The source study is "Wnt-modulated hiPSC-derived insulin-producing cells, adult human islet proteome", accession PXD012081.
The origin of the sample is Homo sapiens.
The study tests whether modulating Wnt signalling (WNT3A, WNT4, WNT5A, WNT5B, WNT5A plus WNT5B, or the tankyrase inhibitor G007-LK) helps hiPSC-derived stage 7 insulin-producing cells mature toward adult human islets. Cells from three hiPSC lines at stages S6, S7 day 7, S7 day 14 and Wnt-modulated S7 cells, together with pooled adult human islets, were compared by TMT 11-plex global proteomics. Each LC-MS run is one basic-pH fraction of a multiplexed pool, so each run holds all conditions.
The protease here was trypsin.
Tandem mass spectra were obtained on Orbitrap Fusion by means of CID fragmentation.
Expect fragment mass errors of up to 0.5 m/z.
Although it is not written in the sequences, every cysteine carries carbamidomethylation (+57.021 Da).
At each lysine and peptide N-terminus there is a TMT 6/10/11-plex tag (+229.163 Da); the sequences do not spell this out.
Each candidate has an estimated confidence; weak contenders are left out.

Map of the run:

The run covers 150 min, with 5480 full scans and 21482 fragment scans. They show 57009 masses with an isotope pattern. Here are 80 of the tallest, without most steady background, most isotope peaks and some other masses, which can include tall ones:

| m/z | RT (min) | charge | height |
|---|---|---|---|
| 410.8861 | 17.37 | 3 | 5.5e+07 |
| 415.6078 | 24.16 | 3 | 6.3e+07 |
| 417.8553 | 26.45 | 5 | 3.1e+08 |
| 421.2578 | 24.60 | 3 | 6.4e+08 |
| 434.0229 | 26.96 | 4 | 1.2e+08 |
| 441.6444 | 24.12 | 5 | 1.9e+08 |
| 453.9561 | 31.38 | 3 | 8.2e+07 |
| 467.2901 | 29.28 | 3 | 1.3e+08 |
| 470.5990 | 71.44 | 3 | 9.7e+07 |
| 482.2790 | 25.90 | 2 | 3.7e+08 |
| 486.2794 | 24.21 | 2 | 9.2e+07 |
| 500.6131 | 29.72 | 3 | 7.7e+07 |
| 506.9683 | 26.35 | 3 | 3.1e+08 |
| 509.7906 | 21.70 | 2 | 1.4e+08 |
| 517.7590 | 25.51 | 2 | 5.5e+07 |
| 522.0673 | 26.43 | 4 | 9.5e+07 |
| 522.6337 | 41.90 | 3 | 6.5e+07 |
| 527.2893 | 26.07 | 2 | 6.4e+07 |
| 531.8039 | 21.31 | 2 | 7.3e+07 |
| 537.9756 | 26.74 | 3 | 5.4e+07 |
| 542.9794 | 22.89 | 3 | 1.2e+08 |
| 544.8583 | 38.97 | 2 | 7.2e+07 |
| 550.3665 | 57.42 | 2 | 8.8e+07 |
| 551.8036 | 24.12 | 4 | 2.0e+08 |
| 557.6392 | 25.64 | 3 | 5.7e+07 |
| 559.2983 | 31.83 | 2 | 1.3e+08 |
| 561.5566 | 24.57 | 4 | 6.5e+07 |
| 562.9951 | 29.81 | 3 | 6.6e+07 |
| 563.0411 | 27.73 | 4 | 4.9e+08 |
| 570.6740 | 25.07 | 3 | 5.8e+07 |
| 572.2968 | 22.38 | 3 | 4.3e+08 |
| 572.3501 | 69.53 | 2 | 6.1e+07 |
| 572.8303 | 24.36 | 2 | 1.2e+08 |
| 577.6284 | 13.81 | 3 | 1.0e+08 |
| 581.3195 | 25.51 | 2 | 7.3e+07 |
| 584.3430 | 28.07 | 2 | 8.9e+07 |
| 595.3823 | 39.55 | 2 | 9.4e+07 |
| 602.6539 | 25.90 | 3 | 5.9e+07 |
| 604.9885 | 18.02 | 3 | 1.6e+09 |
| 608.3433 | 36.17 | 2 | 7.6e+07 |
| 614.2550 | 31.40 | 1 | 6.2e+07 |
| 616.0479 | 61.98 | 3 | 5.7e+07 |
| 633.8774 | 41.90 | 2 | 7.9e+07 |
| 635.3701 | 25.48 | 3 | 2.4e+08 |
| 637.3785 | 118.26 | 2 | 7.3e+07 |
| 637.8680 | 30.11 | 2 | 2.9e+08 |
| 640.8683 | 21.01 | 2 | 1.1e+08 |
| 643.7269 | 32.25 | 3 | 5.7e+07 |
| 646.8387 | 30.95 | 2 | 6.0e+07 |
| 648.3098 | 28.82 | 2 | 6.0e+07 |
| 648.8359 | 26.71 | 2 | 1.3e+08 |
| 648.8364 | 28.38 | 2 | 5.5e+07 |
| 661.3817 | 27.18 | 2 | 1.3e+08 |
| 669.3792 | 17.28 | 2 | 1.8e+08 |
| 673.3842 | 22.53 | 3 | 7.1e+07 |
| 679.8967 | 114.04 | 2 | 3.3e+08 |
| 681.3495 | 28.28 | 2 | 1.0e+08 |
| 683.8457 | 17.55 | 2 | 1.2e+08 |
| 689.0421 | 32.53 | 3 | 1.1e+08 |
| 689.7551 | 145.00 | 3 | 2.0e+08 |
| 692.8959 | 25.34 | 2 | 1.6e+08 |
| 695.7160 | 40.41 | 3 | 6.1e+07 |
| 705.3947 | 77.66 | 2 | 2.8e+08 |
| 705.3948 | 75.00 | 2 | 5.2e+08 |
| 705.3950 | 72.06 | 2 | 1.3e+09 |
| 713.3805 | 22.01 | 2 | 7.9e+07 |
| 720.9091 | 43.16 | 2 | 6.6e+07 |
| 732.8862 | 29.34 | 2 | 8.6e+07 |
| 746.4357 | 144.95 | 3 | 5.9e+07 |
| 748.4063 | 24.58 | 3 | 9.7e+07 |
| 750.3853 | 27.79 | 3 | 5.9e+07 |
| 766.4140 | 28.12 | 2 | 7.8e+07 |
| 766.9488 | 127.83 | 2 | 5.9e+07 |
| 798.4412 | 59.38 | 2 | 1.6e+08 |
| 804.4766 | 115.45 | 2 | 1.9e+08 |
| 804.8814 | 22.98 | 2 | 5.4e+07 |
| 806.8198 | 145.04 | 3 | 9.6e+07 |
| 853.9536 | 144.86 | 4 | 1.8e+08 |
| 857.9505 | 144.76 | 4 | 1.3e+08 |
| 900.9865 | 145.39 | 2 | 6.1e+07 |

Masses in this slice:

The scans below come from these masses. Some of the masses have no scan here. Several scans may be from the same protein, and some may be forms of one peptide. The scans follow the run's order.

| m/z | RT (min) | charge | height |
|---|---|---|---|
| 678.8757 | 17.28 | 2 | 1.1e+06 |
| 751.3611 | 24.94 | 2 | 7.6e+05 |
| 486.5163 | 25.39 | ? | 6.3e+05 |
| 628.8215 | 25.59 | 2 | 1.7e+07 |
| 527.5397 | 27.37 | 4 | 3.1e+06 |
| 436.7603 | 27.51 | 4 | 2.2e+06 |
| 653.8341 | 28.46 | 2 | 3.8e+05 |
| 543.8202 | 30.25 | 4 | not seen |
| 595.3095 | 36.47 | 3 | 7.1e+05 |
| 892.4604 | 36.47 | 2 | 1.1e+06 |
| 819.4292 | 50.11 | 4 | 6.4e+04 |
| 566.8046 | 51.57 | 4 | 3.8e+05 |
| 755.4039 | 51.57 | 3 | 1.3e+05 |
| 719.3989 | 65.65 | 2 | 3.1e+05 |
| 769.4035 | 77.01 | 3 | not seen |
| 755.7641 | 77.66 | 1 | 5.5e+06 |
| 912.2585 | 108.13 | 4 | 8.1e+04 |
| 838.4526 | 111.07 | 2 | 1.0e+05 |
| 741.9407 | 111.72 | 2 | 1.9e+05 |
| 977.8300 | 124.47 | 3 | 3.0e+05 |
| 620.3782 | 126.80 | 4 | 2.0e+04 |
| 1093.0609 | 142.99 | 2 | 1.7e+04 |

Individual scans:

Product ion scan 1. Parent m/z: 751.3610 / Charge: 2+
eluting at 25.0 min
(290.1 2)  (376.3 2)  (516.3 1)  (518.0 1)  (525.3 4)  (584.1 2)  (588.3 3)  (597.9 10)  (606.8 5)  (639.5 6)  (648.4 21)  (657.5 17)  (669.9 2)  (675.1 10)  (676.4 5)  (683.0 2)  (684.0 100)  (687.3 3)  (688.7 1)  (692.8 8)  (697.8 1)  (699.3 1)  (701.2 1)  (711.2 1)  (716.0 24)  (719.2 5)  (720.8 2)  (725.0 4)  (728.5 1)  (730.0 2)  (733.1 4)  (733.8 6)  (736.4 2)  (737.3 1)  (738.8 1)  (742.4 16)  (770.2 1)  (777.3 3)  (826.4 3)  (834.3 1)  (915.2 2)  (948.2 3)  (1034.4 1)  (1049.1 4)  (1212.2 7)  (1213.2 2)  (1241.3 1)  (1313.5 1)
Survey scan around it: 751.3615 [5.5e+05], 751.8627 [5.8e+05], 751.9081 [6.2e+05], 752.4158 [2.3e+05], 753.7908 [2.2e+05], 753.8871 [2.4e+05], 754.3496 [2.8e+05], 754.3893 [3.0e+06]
Labelled peaks: 725.0 -> y7, 742.4 -> prec-H2O++, 777.3 -> b5, 948.2 -> b7, 1049.1 -> b8, 1212.2 -> b9, 1213.2 -> b9 M+1
Best hit: QCSATGNTYTAV 0.90

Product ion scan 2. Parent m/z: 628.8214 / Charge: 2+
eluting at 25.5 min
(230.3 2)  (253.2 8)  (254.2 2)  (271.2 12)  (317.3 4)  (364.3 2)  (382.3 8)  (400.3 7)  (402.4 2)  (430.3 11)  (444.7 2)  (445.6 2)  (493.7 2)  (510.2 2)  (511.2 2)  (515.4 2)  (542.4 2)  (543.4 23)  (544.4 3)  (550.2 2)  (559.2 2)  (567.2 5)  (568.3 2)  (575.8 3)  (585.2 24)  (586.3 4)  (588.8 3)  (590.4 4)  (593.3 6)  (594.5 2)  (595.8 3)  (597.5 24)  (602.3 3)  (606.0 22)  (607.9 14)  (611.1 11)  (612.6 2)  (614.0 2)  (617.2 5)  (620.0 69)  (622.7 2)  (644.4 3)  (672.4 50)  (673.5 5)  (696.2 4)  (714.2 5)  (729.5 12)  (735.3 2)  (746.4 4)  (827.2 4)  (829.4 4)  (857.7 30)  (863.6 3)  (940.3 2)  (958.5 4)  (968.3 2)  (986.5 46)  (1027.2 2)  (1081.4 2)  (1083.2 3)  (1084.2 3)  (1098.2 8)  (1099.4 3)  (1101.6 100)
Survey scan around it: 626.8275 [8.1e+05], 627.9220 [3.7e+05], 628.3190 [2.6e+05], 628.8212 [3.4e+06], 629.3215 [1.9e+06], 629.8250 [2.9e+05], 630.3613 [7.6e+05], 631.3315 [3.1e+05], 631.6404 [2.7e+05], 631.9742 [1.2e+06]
Labelled peaks: 253.2 -> y2-H2O, 271.2 -> y2, 317.3 -> b1, 382.3 -> y3-H2O, 400.3 -> y3, 402.4 -> a2, 430.3 -> b2, 510.2 -> y4-H2O, 515.4 -> a3, 543.4 -> b3, 544.4 -> b3 M+1, 567.2 -> y5-H2O, 585.2 -> y5, 586.3 -> y5 M+1, 620.0 -> prec-H2O++, 672.4 -> b4, 673.5 -> b4 M+1, 729.5 -> b5, 857.7 -> b6, 986.5 -> b7, 1101.6 -> b8
Best hit: SLLEGQEDH 0.99

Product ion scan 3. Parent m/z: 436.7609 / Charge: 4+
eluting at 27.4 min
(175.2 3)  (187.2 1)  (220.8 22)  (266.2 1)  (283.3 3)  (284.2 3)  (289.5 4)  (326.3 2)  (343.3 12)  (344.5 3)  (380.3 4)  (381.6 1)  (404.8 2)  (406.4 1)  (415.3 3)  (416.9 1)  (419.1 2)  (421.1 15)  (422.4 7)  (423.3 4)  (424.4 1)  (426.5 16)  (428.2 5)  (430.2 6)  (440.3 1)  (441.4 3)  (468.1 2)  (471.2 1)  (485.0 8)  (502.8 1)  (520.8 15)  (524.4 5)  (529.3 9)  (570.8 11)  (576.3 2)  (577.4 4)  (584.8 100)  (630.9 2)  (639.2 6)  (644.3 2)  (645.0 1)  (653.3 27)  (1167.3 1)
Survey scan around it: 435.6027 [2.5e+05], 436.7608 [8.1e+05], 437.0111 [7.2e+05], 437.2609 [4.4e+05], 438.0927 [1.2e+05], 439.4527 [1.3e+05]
Labelled peaks: 175.2 -> y1, 220.8 -> y4++, 289.5 -> y5++, 343.3 -> y3 or b1, 422.4 -> y4-H2O, 426.5 -> b6-H2O++, 485.0 -> b7++, 520.8 -> b8++, 577.4 -> y5, 584.8 -> b9++, 653.3 -> b10++
Best hit: LREAGLVAQHPPAR 0.99

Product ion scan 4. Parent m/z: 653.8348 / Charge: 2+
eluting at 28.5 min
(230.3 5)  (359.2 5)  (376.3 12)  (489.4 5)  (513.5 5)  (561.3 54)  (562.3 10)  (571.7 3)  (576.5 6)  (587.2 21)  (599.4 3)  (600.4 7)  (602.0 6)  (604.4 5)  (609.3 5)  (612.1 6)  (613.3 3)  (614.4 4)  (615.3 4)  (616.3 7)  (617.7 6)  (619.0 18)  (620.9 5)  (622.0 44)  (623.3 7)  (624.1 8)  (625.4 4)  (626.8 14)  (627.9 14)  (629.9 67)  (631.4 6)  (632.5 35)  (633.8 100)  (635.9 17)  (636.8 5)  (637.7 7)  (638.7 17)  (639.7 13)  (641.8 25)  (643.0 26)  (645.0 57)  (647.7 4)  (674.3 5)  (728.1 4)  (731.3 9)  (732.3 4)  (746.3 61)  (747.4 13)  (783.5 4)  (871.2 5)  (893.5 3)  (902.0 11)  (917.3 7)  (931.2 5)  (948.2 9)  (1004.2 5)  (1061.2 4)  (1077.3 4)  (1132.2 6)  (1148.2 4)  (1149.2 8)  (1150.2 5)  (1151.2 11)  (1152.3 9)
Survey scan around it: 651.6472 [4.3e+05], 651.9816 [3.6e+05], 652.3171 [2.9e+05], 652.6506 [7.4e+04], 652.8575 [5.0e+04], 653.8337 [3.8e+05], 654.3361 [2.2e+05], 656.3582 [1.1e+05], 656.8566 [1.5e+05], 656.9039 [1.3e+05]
Labelled peaks: 359.2 -> b1, 561.3 -> b3, 562.3 -> b3 M+1, 615.3 -> y6-H2O, 645.0 -> prec-H2O++, 674.3 -> b4, 731.3 -> b5, 732.3 -> b5 M+1, 746.3 -> y7, 747.4 -> y7 M+1, 917.3 -> b6, 948.2 -> y9, 1004.2 -> b7
Best hit: ESDIGWSGAR 0.99

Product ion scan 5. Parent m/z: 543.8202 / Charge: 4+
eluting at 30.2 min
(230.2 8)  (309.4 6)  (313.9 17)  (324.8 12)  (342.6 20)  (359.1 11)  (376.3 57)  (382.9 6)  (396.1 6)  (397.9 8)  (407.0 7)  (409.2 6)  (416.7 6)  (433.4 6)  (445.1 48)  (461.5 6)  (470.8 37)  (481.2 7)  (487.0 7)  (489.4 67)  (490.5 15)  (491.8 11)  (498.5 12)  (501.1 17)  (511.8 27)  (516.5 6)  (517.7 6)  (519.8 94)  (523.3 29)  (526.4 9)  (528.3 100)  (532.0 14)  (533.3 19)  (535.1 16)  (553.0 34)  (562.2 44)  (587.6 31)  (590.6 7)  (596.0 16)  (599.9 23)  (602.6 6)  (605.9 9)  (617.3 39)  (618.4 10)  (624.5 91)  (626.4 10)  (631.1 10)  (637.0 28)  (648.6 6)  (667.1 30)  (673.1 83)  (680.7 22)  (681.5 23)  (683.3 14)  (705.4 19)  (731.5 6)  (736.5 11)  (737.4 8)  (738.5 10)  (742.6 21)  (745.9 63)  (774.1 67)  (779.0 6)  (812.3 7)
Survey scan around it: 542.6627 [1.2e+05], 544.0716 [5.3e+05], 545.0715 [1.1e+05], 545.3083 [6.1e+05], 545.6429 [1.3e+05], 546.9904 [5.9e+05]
Labelled peaks: 313.9 -> y3++, 359.1 -> b2++, 376.3 -> y1, 407.0 -> y5++, 489.4 -> y2, 490.5 -> y2 M+1, 491.8 -> y7++, 532.0 -> b6++, 562.2 -> b12+++, 587.6 -> b1, 596.0 -> b7++, 599.9 -> b13+++, 624.5 -> b8++, 626.4 -> y3, 683.3 -> y4, 736.5 -> b10-H2O++, 745.9 -> b10++, 774.1 -> b11++
Best hit: KETSGTQGIEGHLK 0.99

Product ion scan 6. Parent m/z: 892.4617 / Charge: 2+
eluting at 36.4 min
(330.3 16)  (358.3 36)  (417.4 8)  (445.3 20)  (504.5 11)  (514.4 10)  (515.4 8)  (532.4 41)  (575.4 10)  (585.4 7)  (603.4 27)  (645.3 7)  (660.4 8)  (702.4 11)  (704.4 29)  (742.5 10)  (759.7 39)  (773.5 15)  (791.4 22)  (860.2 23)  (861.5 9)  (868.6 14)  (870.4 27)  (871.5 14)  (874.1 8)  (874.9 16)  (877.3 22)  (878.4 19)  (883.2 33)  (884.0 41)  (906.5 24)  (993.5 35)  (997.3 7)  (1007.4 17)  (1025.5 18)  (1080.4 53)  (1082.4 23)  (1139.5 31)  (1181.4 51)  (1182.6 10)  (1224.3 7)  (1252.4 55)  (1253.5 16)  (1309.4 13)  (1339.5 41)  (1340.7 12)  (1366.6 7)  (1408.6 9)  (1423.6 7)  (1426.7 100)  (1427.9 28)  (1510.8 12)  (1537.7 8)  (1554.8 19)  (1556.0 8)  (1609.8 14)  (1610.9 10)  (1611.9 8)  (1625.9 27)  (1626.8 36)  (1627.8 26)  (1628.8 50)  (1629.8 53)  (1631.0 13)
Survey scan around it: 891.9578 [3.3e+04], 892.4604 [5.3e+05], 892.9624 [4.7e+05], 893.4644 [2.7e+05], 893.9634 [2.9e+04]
Labelled peaks: 330.3 -> a1, 358.3 -> b1, 417.4 -> a2, 445.3 -> b2, 514.4 -> b3-H2O or y6-H2O, 532.4 -> y6 or b3, 575.4 -> a4, 585.4 -> b4-H2O, 603.4 -> b4, 645.3 -> y7, 702.4 -> y8, 704.4 -> b5, 759.7 -> y9, 773.5 -> b6-H2O, 791.4 -> b6, 861.5 -> b7-NH3, 883.2 -> prec-H2O++, 906.5 -> y10, 993.5 -> y11, 997.3 -> a8, 1007.4 -> b8-H2O, 1025.5 -> b8, 1080.4 -> y12, 1082.4 -> b9, 1139.5 -> b10, 1181.4 -> y13, 1182.6 -> y13 M+1, 1252.4 -> y14 or b11, 1309.4 -> b12, 1339.5 -> y15, 1340.7 -> y15 M+1, 1366.6 -> b13, 1408.6 -> y16-H2O, 1423.6 -> b14, 1426.7 -> y16, 1510.8 -> b15, 1609.8 -> b16, 1610.9 -> b16 M+1
Best hit: QSSATSSFGGLGGGSVR 0.99

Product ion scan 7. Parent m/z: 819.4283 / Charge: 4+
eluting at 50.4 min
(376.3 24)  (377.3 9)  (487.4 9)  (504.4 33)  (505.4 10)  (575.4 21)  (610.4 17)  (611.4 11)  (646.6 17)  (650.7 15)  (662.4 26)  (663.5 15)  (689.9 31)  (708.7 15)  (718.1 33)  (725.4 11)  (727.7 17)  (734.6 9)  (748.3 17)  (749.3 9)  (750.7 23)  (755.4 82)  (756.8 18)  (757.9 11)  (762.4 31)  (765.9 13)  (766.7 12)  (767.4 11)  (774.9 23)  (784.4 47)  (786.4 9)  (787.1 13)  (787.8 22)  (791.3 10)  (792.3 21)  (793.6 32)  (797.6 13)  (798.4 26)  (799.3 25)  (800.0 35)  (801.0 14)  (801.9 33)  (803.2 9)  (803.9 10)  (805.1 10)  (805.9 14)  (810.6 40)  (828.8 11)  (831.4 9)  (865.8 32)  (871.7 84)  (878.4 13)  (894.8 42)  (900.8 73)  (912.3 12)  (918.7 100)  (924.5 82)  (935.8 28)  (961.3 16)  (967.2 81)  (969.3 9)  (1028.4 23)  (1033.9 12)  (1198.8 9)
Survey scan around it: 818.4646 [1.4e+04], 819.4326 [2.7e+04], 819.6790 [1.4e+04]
Labelled peaks: 376.3 -> y1, 377.3 -> y1 M+1, 487.4 -> y2-NH3, 504.4 -> y2, 505.4 -> y2 M+1, 575.4 -> y3, 646.6 -> b13+++, 662.4 -> y4, 663.5 -> y4 M+1, 708.7 -> b15+++, 791.3 -> y5, 797.6 -> b5, 871.7 -> b20+++, 878.4 -> y6, 900.8 -> b21+++, 924.5 -> b22+++, 967.2 -> b23+++, 969.3 -> b13++, 1033.9 -> b14++, 1198.8 -> b18++
Best hit: GMLHEEKP(ox)GEQILEGGSESESAQK selected as M+1 0.75; else GM(ox)LHEEKPGEQILEGGSESESAQK selected as M+1 0.25
These differ only in where the modification sits.

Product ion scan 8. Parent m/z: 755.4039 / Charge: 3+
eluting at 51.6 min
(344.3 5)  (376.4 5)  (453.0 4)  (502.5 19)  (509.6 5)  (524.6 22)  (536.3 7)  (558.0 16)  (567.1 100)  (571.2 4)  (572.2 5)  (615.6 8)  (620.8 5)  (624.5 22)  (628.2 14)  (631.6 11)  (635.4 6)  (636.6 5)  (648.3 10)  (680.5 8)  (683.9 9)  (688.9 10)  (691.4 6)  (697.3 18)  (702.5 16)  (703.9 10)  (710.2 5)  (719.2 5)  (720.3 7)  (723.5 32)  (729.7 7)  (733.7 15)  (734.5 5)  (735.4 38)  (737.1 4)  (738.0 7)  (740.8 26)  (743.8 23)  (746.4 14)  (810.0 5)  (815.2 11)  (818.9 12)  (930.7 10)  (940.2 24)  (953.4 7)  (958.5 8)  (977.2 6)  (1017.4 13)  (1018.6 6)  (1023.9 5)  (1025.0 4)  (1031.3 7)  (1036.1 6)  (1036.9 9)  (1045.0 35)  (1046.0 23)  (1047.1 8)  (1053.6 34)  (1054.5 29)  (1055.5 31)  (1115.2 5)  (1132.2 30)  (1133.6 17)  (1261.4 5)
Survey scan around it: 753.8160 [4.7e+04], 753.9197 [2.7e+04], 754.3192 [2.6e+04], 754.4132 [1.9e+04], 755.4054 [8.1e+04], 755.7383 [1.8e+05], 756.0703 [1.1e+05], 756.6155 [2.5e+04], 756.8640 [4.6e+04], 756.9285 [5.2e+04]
Labelled peaks: 567.1 -> y7++ or b7++, 624.5 -> y8++, 628.2 -> b3, 631.6 -> b8++, 688.9 -> y9++, 697.3 -> b13+++, 818.9 -> y11++, 940.2 -> y13++, 1017.4 -> b6, 1018.6 -> b6 M+1, 1036.9 -> b13-NH3++ or b13-H2O++, 1132.2 -> b7 or y7, 1261.4 -> b8
Best hit: RIEEMEDELQKTER 0.98

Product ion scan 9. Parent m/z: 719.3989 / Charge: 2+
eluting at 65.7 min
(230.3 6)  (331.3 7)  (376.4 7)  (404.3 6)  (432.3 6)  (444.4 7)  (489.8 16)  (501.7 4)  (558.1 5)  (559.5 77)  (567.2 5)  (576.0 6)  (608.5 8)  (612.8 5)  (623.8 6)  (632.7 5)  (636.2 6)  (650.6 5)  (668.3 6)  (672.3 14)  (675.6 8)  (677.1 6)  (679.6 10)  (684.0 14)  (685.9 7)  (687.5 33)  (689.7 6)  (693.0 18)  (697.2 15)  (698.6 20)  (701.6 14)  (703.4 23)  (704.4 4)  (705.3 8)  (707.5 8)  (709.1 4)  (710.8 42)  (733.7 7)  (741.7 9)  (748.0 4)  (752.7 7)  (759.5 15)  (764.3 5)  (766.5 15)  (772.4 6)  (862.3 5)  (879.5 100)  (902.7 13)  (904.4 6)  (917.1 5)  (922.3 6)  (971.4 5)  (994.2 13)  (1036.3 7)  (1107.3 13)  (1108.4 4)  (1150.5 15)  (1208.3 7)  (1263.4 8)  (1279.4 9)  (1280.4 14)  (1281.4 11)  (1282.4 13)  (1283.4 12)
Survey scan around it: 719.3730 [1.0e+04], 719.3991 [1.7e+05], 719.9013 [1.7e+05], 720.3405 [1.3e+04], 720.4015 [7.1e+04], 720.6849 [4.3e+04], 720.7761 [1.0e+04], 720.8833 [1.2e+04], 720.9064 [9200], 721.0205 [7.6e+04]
Labelled peaks: 331.3 -> b1, 444.4 -> b2, 559.5 -> b3, 672.3 -> b4, 679.6 -> y5, 710.8 -> prec-H2O++, 741.7 -> b5-H2O, 759.5 -> b5, 766.5 -> y6, 879.5 -> y7, 1150.5 -> b8
Best hit: TLDLSYNNIR 0.99

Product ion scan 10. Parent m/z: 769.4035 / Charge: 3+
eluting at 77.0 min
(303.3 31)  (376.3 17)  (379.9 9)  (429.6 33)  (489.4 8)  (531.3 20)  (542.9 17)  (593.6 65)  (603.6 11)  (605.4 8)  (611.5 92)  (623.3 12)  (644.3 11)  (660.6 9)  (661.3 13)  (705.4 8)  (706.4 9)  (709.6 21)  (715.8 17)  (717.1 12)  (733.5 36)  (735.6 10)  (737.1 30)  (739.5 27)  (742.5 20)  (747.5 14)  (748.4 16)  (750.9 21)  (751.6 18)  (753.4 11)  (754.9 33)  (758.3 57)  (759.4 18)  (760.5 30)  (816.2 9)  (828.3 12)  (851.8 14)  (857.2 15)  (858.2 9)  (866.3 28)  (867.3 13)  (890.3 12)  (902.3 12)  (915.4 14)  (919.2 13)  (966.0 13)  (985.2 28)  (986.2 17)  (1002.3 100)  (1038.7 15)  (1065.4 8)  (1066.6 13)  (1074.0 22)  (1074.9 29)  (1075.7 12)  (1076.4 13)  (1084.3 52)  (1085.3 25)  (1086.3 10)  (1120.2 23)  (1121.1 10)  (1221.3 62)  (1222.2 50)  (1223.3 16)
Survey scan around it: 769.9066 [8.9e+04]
Labelled peaks: 303.3 -> y2 or a1, 531.3 -> b3 or y4, 611.5 -> y10++, 644.3 -> b4, 660.6 -> y11++, 758.3 -> b5, 759.4 -> b5 M+1, 857.2 -> b6, 858.2 -> b6 M+1, 866.3 -> y7, 867.3 -> y7 M+1, 985.2 -> b7, 986.2 -> b7 M+1, 1002.3 -> b16++, 1084.3 -> b8, 1085.3 -> b8 M+1, 1221.3 -> y10, 1222.2 -> y10 M+1
Best hit: TAELNVQVPEEPTHLDQR selected as M+1 0.65; else TAELNVQVPEEPTHLDQ(deam)R 0.15
Deamidation and a 13C precursor both add about 1 Da.

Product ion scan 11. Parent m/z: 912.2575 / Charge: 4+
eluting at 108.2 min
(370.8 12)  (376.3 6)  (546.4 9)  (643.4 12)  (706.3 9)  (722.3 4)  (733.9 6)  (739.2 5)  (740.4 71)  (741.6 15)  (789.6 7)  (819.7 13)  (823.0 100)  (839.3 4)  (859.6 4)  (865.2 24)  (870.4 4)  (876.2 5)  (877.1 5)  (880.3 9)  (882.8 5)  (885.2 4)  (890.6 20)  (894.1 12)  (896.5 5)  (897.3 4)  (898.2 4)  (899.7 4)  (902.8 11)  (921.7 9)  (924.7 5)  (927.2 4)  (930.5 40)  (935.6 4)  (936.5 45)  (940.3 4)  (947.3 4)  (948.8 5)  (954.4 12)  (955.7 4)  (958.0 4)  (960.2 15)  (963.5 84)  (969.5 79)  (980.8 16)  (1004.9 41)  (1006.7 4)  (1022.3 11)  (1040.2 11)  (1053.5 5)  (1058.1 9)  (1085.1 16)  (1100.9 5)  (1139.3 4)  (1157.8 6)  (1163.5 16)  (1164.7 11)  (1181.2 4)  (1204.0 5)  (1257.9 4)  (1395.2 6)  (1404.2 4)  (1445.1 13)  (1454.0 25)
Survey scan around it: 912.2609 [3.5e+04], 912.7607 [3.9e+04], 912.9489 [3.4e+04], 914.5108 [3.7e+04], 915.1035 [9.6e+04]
Labelled peaks: 370.8 -> y5++, 376.3 -> y1, 546.4 -> y3, 643.4 -> y4, 706.3 -> b4, 740.4 -> y5, 741.6 -> y5 M+1, 819.7 -> y11++, 865.2 -> b16+++, 877.1 -> y12++, 902.8 -> b17+++, 936.5 -> b18+++, 969.5 -> b19+++, 1004.9 -> b13++, 1395.2 -> b18-H2O++, 1404.2 -> b18++, 1445.1 -> b19-H2O++ or b19-NH3++, 1454.0 -> b19++
Best hit: YPTDKEQNSNEEDKVQLTVPPGIK 0.99

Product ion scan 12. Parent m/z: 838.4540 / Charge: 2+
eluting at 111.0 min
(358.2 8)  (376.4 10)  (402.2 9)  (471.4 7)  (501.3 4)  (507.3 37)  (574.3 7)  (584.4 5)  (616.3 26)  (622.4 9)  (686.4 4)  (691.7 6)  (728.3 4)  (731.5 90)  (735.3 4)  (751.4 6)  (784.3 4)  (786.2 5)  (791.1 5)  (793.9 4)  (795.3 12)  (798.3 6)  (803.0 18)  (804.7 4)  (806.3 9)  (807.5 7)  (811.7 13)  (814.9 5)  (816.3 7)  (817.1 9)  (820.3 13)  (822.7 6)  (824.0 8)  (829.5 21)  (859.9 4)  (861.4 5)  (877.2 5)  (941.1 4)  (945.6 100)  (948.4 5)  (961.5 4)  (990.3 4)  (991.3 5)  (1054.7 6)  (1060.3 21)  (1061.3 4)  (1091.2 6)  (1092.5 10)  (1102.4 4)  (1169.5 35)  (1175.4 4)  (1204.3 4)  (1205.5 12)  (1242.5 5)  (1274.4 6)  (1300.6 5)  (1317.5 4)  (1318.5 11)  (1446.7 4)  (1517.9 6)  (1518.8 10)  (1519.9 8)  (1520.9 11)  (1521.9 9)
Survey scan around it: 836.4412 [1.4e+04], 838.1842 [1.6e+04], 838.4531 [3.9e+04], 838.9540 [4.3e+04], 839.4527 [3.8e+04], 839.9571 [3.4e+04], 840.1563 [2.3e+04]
Labelled peaks: 358.2 -> y1-H2O, 376.4 -> y1, 402.2 -> b2, 501.3 -> b3, 507.3 -> y2, 616.3 -> b4, 622.4 -> y3, 731.5 -> b5, 735.3 -> y4, 829.5 -> prec-H2O++, 945.6 -> y6, 1054.7 -> b8, 1169.5 -> b9, 1300.6 -> b10
Best hit: GDVDDPLLDMK 0.99

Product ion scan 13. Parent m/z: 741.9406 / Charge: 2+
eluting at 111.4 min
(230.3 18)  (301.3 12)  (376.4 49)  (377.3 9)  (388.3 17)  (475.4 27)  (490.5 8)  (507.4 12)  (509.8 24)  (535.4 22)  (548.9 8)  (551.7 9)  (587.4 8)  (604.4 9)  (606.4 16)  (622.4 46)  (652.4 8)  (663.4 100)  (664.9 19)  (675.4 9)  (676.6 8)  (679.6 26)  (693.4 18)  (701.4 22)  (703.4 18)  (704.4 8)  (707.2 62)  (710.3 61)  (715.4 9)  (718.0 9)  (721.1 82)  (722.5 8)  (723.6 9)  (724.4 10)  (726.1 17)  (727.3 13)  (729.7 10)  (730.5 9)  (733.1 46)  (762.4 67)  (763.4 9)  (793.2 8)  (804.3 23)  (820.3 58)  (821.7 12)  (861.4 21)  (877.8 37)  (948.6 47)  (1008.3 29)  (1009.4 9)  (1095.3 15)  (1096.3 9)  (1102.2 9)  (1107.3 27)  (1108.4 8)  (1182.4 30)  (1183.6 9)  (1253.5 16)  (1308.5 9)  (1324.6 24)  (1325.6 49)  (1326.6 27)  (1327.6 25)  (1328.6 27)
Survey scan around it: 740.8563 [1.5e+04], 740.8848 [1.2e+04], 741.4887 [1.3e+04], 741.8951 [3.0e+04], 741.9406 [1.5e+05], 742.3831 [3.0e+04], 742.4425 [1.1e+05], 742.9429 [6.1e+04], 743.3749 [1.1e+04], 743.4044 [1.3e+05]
Labelled peaks: 301.3 -> b1, 376.4 -> y1, 377.3 -> y1 M+1, 388.3 -> b2, 475.4 -> y2, 507.4 -> a3, 535.4 -> b3, 604.4 -> b4-H2O, 606.4 -> y3, 622.4 -> b4, 663.4 -> y4, 703.4 -> b5-H2O, 704.4 -> b5-H2O M+1, 733.1 -> prec-H2O++, 762.4 -> y5, 763.4 -> y5 M+1, 820.3 -> b6, 861.4 -> y6, 948.6 -> y7, 1182.4 -> y9, 1183.6 -> y9 M+1
Best hit: ASFSVVGMVK 0.99

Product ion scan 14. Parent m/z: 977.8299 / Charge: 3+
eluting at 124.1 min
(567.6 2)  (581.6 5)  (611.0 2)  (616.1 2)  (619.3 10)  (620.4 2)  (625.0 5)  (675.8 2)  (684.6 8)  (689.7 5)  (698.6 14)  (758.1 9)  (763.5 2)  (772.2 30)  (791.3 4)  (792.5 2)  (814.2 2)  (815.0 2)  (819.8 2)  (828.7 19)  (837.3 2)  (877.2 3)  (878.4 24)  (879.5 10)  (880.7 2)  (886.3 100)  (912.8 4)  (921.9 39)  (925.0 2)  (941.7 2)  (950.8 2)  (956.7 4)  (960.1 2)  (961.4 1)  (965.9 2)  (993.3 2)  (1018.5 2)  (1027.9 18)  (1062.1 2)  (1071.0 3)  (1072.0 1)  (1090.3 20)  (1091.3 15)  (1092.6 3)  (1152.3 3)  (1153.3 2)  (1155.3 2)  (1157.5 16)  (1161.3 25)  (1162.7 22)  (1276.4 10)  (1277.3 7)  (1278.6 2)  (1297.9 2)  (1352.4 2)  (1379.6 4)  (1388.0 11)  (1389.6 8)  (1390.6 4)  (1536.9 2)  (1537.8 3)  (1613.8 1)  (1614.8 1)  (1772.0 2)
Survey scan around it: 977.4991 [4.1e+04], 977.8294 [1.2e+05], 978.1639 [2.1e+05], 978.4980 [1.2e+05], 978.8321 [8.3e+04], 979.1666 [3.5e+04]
Labelled peaks: 619.3 -> b3, 620.4 -> b3 M+1, 625.0 -> b7++, 698.6 -> b8++, 772.2 -> b9++ or y19+++, 791.3 -> y7, 828.7 -> b10++, 878.4 -> y8, 879.5 -> y8 M+1, 886.3 -> y16++ or b11++, 921.9 -> b12++, 1027.9 -> b14++, 1071.0 -> b15++, 1090.3 -> y10, 1091.3 -> y10 M+1, 1157.5 -> y19++, 1161.3 -> y11 or b6, 1276.4 -> y12, 1277.3 -> y12 M+1, 1389.6 -> y13, 1390.6 -> y13 M+1
Best hit: NCDKGQSFFIDAPDSPATLAYR 0.99

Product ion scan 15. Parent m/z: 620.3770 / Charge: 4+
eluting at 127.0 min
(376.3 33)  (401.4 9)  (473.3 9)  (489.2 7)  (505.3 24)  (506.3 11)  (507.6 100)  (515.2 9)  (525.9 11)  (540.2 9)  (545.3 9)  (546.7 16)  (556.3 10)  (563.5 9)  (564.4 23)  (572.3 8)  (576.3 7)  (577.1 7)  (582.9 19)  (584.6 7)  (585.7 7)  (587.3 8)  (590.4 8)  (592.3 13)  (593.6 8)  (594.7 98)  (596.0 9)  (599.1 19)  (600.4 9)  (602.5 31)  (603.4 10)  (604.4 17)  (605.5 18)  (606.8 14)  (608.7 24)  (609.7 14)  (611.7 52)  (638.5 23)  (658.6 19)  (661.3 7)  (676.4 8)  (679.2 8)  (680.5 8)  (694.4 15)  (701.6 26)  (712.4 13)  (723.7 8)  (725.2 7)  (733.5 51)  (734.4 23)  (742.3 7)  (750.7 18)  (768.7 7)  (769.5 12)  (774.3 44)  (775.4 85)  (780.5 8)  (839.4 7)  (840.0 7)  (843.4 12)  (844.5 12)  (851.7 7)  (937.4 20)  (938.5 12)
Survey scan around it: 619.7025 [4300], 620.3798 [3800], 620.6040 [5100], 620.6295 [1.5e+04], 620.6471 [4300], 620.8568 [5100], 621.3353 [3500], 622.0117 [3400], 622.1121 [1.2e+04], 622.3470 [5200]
Labelled peaks: 376.3 -> y1, 401.4 -> b3++, 507.6 -> b5++, 564.4 -> b6++, 676.4 -> y8++, 694.4 -> b8++, 733.5 -> y2, 734.4 -> y2 M+1
Best hit: DVKPDNFLMGLGKK 0.95

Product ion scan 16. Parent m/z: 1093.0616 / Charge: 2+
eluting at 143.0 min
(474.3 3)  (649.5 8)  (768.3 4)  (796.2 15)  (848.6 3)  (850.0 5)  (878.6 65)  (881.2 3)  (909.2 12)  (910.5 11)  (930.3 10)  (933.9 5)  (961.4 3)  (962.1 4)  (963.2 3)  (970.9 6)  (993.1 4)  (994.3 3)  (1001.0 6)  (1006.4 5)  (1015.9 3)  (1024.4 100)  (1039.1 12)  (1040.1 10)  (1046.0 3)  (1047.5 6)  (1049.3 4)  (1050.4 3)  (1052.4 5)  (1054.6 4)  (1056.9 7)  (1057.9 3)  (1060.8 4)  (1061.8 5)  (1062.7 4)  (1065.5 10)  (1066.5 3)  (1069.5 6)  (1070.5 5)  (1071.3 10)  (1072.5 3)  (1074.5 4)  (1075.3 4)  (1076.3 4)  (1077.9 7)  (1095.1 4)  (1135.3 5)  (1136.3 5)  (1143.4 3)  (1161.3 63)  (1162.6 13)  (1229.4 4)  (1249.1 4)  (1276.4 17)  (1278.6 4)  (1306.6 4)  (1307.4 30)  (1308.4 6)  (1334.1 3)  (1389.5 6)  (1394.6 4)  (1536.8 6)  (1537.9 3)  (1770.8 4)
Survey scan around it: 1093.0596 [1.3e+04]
Compared with scan 14, the neutral mass is about 746.36 Da lighter. Recurring here: scan 14's y8, y12 and y13.
Labelled peaks: 474.3 -> a3, 768.3 -> a5, 796.2 -> b5, 878.6 -> y8, 881.2 -> a6, 909.2 -> b6, 1006.4 -> b7-H2O, 1024.4 -> b7, 1143.4 -> y11-H2O, 1161.3 -> y11, 1276.4 -> y12, 1307.4 -> b10, 1308.4 -> b10 M+1, 1389.5 -> y13, 1394.6 -> b11, 1536.8 -> y14, 1537.9 -> y14 M+1, 1770.8 -> y16
Best hit: GQSFFIDAPDSPATLAYR 0.99

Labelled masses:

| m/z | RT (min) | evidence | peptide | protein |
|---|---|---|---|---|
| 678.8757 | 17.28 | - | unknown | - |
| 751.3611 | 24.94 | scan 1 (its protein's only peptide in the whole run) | QCSATGNTYTAV | RFX3 (rests on one peptide) |
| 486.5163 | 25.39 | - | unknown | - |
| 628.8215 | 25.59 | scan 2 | SLLEGQEDH | KRT19 (or a close relative) |
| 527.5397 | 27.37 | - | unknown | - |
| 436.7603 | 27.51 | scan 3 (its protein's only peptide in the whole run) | LREAGLVAQHPPAR | CHLSN (rests on one peptide) |
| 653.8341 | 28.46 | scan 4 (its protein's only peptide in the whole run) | ESDIGWSGAR | ASTN2 (rests on one peptide) |
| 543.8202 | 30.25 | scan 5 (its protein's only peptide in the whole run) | KETSGTQGIEGHLK | NDUFV3 (rests on one peptide) |
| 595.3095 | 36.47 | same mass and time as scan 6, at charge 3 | QSSATSSFGGLGGGSVR | KRT19 (or a close relative) |
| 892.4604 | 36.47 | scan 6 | QSSATSSFGGLGGGSVR | KRT19 (or a close relative) |
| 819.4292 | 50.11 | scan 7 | GMLHEEKP(ox)GEQILEGGSESESAQK selected as M+1 (site uncertain) | MIA3 |
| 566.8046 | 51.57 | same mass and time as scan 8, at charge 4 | RIEEMEDELQKTER | MIA3 |
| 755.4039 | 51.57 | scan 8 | RIEEMEDELQKTER | MIA3 |
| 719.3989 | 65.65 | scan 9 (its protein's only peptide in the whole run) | TLDLSYNNIR | LGR4 (rests on one peptide) |
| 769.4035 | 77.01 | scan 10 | TAELNVQVPEEPTHLDQR selected as M+1 (uncertain) | MIA3, if the peptide is right |
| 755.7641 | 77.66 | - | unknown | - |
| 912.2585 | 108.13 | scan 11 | YPTDKEQNSNEEDKVQLTVPPGIK | MIA3 |
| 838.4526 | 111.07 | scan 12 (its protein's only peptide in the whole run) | GDVDDPLLDMK | KANSL3 (rests on one peptide) |
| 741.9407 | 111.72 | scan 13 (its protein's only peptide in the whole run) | ASFSVVGMVK | WFS1 (rests on one peptide) |
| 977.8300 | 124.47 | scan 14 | NCDKGQSFFIDAPDSPATLAYR | NUBP1 |
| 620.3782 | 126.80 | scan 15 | DVKPDNFLMGLGKK | CSNK1D (or a close relative) |
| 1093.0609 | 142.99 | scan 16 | GQSFFIDAPDSPATLAYR | NUBP1 |

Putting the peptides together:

- Scans 2 and 6: 2 peptides of Keratin, type I cytoskeletal 19 (KRT19, P08727). These scans cover residues 8-24 and 382-390 of its 400 residues.
- Scans 7, 8 and 11: 3 peptides of Transport and Golgi organization protein 1 homolog (MIA3, Q5JRA6). These scans cover residues 350-373, 538-561 and 1572-1585 of its 1907 residues. Scan 10 may belong here too.
- Scans 14 and 16: 2 peptides of Cytosolic Fe-S cluster assembly factor NUBP1 (NUBP1, P53384). These scans cover residues 276-297 of its 320 residues.